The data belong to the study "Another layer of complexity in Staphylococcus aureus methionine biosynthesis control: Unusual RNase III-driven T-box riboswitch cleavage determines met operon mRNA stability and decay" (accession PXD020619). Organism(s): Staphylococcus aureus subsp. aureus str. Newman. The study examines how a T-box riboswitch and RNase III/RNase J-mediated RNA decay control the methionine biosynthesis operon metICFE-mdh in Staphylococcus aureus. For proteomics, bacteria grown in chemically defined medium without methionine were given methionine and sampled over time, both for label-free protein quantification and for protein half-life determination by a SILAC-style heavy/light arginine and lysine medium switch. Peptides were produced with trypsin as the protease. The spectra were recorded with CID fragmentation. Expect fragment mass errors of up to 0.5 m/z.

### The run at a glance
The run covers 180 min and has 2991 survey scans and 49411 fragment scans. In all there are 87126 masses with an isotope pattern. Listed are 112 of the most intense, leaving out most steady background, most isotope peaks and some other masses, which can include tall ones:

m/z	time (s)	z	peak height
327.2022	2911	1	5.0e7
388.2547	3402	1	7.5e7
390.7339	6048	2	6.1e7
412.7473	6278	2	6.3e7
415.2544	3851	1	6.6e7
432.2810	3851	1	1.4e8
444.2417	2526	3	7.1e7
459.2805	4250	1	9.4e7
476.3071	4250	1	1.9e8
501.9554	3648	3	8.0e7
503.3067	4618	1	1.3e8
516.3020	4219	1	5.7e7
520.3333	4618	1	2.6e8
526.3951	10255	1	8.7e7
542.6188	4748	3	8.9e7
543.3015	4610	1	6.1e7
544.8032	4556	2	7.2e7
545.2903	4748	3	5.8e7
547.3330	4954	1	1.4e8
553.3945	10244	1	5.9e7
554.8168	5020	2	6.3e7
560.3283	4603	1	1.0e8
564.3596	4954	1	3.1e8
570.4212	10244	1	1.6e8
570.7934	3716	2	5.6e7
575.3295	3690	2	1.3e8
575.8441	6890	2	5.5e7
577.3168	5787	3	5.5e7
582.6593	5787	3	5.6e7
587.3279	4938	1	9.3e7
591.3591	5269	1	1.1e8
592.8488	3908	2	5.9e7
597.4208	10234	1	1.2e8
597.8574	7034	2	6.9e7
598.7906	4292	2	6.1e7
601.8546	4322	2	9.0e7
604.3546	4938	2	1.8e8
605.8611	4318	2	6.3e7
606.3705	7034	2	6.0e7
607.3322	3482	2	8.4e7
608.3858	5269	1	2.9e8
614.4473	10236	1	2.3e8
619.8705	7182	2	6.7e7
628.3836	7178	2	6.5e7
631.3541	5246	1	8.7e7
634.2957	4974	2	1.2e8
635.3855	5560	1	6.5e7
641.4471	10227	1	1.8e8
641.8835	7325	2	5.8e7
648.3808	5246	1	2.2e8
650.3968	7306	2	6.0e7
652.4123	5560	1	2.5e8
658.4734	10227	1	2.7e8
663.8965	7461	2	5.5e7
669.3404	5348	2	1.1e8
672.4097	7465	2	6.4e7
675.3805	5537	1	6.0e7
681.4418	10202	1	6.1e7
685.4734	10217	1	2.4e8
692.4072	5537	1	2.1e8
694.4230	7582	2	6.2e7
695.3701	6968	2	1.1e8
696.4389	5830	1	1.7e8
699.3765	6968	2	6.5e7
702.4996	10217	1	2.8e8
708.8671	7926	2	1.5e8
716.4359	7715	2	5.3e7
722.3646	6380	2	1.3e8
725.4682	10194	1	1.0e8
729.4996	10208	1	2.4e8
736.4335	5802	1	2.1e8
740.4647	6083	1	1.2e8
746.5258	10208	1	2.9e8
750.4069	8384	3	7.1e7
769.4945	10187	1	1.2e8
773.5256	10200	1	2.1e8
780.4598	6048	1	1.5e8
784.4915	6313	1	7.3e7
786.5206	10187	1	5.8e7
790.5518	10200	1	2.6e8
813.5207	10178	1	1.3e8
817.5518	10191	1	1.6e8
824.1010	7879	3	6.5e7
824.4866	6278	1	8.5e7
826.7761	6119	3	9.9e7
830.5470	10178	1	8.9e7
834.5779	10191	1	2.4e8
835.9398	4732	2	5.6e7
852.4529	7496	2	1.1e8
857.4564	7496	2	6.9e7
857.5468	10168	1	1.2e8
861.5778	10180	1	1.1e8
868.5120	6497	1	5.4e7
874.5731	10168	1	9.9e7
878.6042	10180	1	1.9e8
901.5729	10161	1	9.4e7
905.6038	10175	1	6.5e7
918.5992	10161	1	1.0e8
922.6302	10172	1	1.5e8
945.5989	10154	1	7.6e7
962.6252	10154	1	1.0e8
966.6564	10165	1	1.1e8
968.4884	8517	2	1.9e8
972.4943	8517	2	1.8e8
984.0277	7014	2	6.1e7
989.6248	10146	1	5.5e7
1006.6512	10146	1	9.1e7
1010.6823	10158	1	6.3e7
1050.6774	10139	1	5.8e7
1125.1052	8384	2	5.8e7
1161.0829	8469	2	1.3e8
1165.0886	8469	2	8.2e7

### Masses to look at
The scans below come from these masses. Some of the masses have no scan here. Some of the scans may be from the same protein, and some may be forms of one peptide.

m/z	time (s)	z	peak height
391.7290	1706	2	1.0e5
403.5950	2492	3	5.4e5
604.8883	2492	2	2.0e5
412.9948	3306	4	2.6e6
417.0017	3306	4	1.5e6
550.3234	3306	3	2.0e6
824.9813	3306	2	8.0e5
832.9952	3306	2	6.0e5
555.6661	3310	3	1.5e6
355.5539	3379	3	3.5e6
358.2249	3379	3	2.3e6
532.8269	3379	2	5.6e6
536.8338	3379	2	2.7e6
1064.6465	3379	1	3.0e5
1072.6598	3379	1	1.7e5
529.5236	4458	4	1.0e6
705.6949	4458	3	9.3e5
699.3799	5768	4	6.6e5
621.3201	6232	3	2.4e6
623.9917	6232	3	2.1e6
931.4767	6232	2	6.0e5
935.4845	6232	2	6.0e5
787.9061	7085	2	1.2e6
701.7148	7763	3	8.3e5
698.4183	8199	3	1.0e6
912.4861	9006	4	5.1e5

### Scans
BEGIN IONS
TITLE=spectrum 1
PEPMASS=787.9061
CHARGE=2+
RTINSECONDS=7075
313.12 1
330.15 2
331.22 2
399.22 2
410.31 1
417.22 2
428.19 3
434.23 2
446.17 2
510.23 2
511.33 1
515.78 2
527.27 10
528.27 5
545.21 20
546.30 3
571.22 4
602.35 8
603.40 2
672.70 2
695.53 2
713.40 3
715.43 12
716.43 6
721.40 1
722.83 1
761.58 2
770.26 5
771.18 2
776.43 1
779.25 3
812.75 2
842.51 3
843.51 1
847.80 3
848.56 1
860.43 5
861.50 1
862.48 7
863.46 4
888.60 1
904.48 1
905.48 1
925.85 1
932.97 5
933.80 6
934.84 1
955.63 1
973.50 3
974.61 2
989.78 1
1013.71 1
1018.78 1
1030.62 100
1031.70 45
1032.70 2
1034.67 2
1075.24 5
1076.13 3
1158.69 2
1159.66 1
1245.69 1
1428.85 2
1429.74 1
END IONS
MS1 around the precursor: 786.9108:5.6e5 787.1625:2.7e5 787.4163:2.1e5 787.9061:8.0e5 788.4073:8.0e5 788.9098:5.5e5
Annotation:
330.15: b3
417.22: b4
515.78: y9++
527.27: b5-H2O
545.21: b5
546.30: b5 isotope
602.35: y5
603.40: y5 isotope
713.40: b7
715.43: y6
716.43: y6 isotope
842.51: b8-H2O
843.51: b8-H2O isotope
860.43: b8
861.50: b8 isotope
862.48: y7
863.46: y7 isotope
973.50: b9
1030.62: y9
1031.70: y9 isotope
Top hit: VDDSQPAFINDILK (0.99)
Source protein: Uncharacterized protein (NWMN_1341, A0A0H3KCR3)

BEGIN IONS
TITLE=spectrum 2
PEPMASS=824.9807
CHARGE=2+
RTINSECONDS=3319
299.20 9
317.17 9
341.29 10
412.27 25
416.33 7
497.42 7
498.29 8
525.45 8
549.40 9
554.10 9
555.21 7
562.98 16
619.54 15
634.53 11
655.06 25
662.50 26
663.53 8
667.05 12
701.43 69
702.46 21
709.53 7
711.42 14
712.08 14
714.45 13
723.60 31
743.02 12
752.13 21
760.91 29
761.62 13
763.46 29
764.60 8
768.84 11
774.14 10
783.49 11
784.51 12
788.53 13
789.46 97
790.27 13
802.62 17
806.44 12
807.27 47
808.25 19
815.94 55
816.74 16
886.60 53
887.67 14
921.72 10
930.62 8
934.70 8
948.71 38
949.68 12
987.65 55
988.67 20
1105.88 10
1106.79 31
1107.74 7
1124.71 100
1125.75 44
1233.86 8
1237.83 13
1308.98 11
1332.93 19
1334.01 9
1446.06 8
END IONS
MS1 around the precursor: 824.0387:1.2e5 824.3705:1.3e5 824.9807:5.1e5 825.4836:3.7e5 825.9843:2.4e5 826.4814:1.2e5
Annotation:
299.20: y3-H2O
317.17: y3
341.29: b3
412.27: b4
416.33: y4
497.42: a5
525.45: b5
562.98: y11++
619.54: y12++
634.53: a6
655.06: y13++
662.50: b6
663.53: b6 isotope
667.05: b13++
701.43: y7
702.46: y7 isotope
711.42: y14++
723.60: b14++
752.13: b15++
763.46: b7
764.60: b7 isotope
802.62: b8-H2O
815.94: prec-H2O++
886.60: y9
887.67: y9 isotope
930.62: b9-H2O
948.71: b9
949.68: b9 isotope
987.65: y10
988.67: y10 isotope
1124.71: y11
1125.75: y11 isotope
1233.86: b12
1237.83: y12
1332.93: b13
1334.01: b13 isotope
Top hit: INIAIHTGKPGMVIGK (0.99)
Source protein: Small ribosomal subunit protein uS3 (rpsC, A6QJ86)

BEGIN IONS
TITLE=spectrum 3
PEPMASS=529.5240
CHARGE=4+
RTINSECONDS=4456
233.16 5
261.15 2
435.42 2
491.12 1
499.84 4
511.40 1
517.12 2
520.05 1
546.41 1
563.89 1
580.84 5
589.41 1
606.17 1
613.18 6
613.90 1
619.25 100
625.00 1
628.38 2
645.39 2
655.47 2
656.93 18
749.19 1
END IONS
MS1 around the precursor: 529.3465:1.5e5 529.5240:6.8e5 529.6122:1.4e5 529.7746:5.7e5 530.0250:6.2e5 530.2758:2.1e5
Annotation:
233.16: a2
435.42: y7++
499.84: y13+++
580.84: y15+++
619.25: b5
656.93: y17+++
Top hit: FIDNELKEASVSHVEIER (0.99)
Source protein: Small ribosomal subunit protein uS3 (rpsC, A6QJ86)

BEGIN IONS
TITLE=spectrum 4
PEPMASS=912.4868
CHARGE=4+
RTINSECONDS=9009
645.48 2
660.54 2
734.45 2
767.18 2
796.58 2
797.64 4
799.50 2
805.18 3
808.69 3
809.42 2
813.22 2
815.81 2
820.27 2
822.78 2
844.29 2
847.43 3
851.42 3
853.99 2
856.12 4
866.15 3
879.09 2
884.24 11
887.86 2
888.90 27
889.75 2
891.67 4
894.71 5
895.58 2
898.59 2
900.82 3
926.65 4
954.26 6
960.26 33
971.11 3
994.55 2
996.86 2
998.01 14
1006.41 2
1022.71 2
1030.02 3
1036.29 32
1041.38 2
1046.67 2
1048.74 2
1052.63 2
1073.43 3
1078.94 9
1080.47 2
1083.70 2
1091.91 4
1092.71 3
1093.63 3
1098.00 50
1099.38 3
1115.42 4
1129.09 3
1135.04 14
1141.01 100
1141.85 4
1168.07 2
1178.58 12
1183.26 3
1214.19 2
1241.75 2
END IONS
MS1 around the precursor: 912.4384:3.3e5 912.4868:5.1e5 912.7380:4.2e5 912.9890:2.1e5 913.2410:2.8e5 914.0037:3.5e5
Annotation:
866.15: y16++
888.90: y24+++
894.71: b16++
960.26: y26+++
994.55: y9
998.01: y27+++
1036.29: y28+++
1078.94: y29+++
1080.47: b10
1098.00: y30+++
1135.04: y20++ or y31-H2O+++
1141.01: y31+++
1178.58: y32+++
Top hit: ILEGQDITLPELGR(+10)ELENITGHTIADSTGEIK(+8)R(+10) (0.98)
Source protein: Uncharacterized protein (NWMN_0647, A0A0H3K6N5)

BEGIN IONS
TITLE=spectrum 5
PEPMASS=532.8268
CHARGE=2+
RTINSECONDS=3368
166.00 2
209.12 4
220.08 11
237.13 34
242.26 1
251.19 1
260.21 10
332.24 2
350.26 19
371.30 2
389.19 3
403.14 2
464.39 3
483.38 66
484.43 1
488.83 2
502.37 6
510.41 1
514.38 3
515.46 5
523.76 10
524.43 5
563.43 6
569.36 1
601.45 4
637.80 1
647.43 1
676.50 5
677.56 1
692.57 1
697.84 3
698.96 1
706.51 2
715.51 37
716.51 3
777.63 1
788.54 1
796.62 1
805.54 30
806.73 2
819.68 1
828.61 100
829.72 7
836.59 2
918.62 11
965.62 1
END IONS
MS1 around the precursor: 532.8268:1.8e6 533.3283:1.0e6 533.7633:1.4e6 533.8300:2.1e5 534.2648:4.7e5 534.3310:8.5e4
Annotation:
209.12: a2
220.08: b2-NH3
237.13: b2
260.21: y2
350.26: b3
371.30: y3-H2O
389.19: y3
464.39: b4
483.38: y8++
502.37: y4
523.76: prec-H2O++
563.43: b5
601.45: y5
676.50: b6
677.56: b6 isotope
715.51: y6
716.51: y6 isotope
805.54: b7
806.73: b7 isotope
828.61: y7
829.72: y7 isotope
918.62: b8
Top hit: VHINVIEIK (0.99)
Source protein: Small ribosomal subunit protein uS3 (rpsC, A6QJ86)

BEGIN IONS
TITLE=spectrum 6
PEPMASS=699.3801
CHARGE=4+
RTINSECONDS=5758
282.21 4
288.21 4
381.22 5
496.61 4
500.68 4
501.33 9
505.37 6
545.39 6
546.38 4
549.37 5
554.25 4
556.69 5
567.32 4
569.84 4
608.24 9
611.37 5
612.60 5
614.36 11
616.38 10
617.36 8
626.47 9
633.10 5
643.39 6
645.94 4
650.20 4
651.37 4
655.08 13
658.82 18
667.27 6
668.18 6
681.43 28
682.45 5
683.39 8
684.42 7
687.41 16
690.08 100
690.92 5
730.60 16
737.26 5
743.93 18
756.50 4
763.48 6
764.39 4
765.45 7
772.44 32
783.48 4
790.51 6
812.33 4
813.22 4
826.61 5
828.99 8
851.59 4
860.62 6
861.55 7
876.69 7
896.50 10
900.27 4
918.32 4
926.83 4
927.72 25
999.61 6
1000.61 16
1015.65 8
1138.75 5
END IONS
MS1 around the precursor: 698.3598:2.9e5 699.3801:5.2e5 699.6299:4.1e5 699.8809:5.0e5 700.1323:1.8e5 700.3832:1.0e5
Annotation:
608.24: y11++
611.37: y5
626.47: b12++
655.08: b13++
658.82: y12++
683.39: b14++
743.93: y14++
765.45: y7
772.44: y15++
790.51: b16++
828.99: y16++
896.50: b9
1015.65: b20++
1138.75: b11
Top hit: ALEHLGFGALELGGITPKPQPGNPQPR (0.90)
Source protein: Dihydroorotate dehydrogenase (quinone) (pyrD, A0A0H3KAP8)

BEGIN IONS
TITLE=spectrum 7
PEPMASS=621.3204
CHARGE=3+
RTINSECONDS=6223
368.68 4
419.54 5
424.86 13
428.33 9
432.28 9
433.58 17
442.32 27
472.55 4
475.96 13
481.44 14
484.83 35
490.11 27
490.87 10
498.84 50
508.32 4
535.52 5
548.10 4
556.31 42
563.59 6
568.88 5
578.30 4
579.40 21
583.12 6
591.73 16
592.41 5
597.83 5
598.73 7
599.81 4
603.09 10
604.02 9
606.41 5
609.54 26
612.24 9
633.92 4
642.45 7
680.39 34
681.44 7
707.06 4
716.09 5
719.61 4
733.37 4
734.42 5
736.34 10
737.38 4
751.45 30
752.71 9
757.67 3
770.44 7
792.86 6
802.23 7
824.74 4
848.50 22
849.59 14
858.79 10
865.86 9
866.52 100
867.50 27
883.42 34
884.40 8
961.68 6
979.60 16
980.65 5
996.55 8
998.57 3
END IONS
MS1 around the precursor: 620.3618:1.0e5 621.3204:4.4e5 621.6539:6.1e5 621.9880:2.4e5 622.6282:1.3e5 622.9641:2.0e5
Annotation:
368.68: b6++
424.86: y8-H2O++
432.28: y4
442.32: b7++
481.44: y9-H2O++
498.84: b8++
556.31: b9++
579.40: y5
591.73: b10++
642.45: b11++
680.39: y6
681.44: y6 isotope
734.42: y7-NH3
736.34: b6
737.38: b6 isotope
751.45: y7
848.50: y8-H2O
849.59: y8-H2O isotope
858.79: b15++
866.52: y8
867.50: y8 isotope
883.42: b7
884.40: b7 isotope
979.60: y9
980.65: y9 isotope
996.55: b8
Top hit: LNHQQDFIDATFTALK (0.99)
Source protein: Uncharacterized protein (NWMN_0647, A0A0H3K6N5)

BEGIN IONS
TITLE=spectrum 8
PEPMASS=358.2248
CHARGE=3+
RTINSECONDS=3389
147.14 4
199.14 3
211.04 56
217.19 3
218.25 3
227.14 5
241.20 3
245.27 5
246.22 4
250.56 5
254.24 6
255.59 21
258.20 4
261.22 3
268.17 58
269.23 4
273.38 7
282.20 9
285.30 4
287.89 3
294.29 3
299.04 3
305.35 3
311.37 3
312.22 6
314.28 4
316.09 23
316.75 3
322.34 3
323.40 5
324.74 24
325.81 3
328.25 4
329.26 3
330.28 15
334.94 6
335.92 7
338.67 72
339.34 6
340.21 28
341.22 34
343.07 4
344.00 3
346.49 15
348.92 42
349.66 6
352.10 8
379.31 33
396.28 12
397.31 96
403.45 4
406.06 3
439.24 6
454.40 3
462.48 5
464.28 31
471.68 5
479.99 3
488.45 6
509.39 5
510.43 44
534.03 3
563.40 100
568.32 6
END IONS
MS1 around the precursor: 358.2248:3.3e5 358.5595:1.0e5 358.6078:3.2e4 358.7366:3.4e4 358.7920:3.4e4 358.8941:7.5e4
Relative to scan 5, this peptide measures about 8.01 Da heavier. Shared peaks include that scan's b4 and b5. Moved by the same mass: scan 5's y2 to 268.17, y3 to 397.31, y4 to 510.43.
Annotation:
255.59: y4++
268.17: y2
282.20: b5++
338.67: b6++
397.31: y3
464.28: b4
510.43: y4
563.40: b5
Top hit: VHINVIEIK(+8) (0.85); or something else (0.15)
Source protein: Small ribosomal subunit protein uS3 (rpsC, A6QJ86)

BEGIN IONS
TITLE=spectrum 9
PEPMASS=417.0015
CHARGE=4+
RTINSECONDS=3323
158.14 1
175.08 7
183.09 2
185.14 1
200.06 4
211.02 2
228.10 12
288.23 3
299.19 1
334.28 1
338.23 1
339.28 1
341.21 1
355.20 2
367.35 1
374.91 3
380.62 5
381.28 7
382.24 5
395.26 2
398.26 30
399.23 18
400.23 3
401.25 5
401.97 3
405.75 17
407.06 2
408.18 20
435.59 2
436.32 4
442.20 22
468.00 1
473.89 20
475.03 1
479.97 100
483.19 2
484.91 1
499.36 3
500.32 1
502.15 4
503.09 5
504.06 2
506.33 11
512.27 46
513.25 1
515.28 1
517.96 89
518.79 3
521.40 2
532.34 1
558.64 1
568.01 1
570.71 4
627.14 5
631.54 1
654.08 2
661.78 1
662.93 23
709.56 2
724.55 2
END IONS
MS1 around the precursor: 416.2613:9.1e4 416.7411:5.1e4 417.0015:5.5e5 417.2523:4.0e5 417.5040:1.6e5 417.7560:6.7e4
Annotation:
200.06: a2
211.02: b2-NH3
228.10: b2
479.97: y14+++
512.27: y15-H2O+++
517.96: y15+++
662.93: y13++
Top hit: INIAIHTGK(+8)PGMVIGK(+8) (0.99)
Source protein: Small ribosomal subunit protein uS3 (rpsC, A6QJ86)

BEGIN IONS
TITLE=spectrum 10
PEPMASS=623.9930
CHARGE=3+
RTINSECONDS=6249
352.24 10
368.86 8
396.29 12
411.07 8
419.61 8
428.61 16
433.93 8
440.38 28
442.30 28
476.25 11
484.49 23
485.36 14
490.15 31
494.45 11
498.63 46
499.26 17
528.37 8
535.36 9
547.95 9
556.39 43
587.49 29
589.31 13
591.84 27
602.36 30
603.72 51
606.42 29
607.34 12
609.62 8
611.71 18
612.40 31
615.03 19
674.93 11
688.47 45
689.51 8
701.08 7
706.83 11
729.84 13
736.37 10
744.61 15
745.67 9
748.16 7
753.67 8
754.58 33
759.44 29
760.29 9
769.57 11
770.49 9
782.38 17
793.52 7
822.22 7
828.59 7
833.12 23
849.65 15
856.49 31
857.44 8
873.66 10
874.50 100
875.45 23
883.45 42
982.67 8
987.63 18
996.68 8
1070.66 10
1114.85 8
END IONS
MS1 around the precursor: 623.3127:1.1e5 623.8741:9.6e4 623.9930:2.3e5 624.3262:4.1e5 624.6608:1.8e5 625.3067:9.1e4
Against scan 7, this peptide measures about 8.02 Da heavier. Shared peaks include scan 7's b6, b6++, b7, b7++, b8, b8++, b9++ and b10++. Moved by the same mass: scan 7's y4 to 440.38, y5 to 587.49, y6 to 688.47, y7 to 759.44, y8 to 874.50.
Annotation:
368.86: b6++
440.38: y4
442.30: b7++
476.25: b4-NH3
494.45: y9++
498.63: b8++
556.39: b9++
587.49: y5
591.84: b10++
688.47: y6
736.37: b6
753.67: y13++
759.44: y7
760.29: y7 isotope
822.22: y14++
849.65: b15-H2O++
874.50: y8
875.45: y8 isotope
883.45: b7
987.63: y9
996.68: b8
Top hit: LNHQQDFIDATFTALK(+8) (0.99)
Source protein: Uncharacterized protein (NWMN_0647, A0A0H3K6N5)

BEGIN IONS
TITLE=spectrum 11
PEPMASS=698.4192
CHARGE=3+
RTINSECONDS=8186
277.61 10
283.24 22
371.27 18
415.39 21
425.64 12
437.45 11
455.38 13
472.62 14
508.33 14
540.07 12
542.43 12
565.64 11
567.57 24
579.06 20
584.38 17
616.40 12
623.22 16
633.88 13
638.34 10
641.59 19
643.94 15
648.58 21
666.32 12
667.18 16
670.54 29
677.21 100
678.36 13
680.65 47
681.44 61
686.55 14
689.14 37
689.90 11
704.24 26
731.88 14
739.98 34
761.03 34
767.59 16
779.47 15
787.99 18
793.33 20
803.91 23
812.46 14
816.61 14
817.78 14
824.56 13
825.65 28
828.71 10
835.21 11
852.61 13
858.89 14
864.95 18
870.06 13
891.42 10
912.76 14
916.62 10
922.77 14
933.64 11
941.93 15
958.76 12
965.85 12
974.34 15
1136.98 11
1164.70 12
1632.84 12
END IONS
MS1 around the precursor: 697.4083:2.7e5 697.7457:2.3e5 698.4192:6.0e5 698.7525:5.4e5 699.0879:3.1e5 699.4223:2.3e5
Annotation: -
Top hit: none found

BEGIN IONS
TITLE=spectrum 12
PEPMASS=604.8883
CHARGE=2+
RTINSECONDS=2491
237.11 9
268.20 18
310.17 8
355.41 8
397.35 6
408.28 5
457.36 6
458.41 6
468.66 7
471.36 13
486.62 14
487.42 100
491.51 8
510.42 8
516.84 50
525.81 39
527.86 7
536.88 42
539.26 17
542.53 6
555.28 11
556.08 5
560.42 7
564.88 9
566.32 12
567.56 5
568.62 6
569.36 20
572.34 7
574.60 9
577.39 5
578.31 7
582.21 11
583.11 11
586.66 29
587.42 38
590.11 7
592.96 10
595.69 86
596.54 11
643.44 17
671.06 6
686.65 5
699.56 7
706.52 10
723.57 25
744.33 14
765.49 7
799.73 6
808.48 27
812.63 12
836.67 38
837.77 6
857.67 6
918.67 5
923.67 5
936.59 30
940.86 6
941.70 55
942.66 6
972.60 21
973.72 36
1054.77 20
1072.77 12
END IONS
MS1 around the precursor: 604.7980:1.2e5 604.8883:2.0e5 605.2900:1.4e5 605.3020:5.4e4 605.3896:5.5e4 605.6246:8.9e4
Compared with scan 8, this peptide measures about 136.11 Da heavier. Shared peaks include scan 8's y2, y3 and y4. Moved by the same mass: scan 8's b5 to 699.56 (b6 here).
Annotation:
268.20: y2
355.41: b3-H2O
397.35: y3
471.36: b8++
487.42: y8++
510.42: y4
536.88: y9++
595.69: prec-H2O++
699.56: b6
706.52: y6-NH3
723.57: y6
812.63: b7
836.67: y7
837.77: y7 isotope
923.67: b8-H2O
941.70: b8
942.66: b8 isotope
973.72: y8
1054.77: b9
1072.77: y9
Top hit: K(+8)VHINVIEIK(+8) (0.99)
Source protein: Small ribosomal subunit protein uS3 (rpsC, A6QJ86)

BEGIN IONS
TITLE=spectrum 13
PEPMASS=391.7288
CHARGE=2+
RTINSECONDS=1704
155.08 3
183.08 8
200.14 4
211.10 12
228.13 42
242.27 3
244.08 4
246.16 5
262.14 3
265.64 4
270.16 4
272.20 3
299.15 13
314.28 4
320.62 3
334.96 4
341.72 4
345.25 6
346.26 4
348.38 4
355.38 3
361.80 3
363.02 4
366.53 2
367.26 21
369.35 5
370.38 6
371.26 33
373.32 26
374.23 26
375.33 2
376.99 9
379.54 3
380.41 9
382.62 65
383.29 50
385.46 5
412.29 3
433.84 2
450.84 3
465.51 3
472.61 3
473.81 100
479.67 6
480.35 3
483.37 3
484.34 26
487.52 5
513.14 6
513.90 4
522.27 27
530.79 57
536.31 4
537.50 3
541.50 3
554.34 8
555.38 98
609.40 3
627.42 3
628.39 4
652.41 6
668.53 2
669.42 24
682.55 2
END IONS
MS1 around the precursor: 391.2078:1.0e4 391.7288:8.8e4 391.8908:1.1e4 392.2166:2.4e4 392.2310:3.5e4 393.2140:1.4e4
Annotation:
155.08: y1
200.14: a2
211.10: b2-NH3
228.13: b2
270.16: y2
299.15: b3
371.26: y3
382.62: prec-H2O++
412.29: b4
484.34: y4
555.38: y5
628.39: b6
652.41: y6-NH3
669.42: y6
Top hit: LNALTDK(+8) (0.99)
Source protein: Small ribosomal subunit protein uS3 (rpsC, A6QJ86)

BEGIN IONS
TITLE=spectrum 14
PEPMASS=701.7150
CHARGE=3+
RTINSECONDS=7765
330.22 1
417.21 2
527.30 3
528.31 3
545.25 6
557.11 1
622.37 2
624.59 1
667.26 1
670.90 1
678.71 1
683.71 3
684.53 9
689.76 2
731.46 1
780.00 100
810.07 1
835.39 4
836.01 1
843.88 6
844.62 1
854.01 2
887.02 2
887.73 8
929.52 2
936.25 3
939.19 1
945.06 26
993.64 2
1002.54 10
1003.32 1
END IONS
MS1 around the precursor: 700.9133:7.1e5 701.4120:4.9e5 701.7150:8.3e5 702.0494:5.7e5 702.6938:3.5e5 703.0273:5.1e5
Annotation:
527.30: b5-H2O
545.25: b5
622.37: y11++
780.00: y14++
843.88: y15++
887.73: y16++
936.25: y17-H2O++
945.06: y17++
993.64: y18-H2O++
1002.54: y18++
Top hit: VDDSQPAFINDILK(+8)VEGVK(+8) (0.90)
Source protein: Uncharacterized protein (NWMN_1341, A0A0H3KCR3)

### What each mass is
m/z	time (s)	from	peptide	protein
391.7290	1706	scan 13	LNALTDK(+8)	rpsC
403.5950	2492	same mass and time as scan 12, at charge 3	K(+8)VHINVIEIK(+8)	rpsC
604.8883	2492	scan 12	K(+8)VHINVIEIK(+8)	rpsC
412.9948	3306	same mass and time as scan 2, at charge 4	INIAIHTGKPGMVIGK	rpsC
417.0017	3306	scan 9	INIAIHTGK(+8)PGMVIGK(+8)	rpsC
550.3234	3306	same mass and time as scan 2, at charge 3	INIAIHTGKPGMVIGK	rpsC
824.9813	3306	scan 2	INIAIHTGKPGMVIGK	rpsC
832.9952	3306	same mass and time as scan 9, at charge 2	INIAIHTGK(+8)PGMVIGK(+8)	rpsC
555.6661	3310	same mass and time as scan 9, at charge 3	INIAIHTGK(+8)PGMVIGK(+8)	rpsC
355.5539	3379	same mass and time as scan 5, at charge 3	VHINVIEIK	rpsC
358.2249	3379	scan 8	VHINVIEIK(+8)	rpsC
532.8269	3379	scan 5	VHINVIEIK	rpsC
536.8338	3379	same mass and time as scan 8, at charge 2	VHINVIEIK(+8)	rpsC
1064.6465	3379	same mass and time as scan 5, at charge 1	VHINVIEIK	rpsC
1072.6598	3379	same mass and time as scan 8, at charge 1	VHINVIEIK(+8)	rpsC
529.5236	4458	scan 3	FIDNELKEASVSHVEIER	rpsC
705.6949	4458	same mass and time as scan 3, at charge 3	FIDNELKEASVSHVEIER	rpsC
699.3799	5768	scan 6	ALEHLGFGALELGGITPKPQPGNPQPR	pyrD
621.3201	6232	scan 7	LNHQQDFIDATFTALK	Uncharacterized protein (A0A0H3K6N5)
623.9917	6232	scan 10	LNHQQDFIDATFTALK(+8)	Uncharacterized protein (A0A0H3K6N5)
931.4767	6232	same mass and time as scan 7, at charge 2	LNHQQDFIDATFTALK	Uncharacterized protein (A0A0H3K6N5)
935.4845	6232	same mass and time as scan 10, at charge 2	LNHQQDFIDATFTALK(+8)	Uncharacterized protein (A0A0H3K6N5)
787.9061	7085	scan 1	VDDSQPAFINDILK	Uncharacterized protein (A0A0H3KCR3)
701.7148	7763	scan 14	VDDSQPAFINDILK(+8)VEGVK(+8)	Uncharacterized protein (A0A0H3KCR3)
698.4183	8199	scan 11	unknown	-
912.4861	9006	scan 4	ILEGQDITLPELGR(+10)ELENITGHTIADSTGEIK(+8)R(+10)	Uncharacterized protein (A0A0H3K6N5)

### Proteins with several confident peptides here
- Scans 1 and 14: 2 peptides of Uncharacterized protein (NWMN_1341, A0A0H3KCR3). These scans cover residues 34-52 of its 83 residues.
- Scans 2, 3, 5, 8, 9, 12 and 13: 5 peptides of Small ribosomal subunit protein uS3 (rpsC, A6QJ86). These scans cover residues 41-58, 63-78 and 90-106 of its 217 residues.
- Scans 4, 7 and 10: 2 peptides of Uncharacterized protein (NWMN_0647, A0A0H3K6N5). These scans cover residues 8-40 and 61-76 of its 99 residues.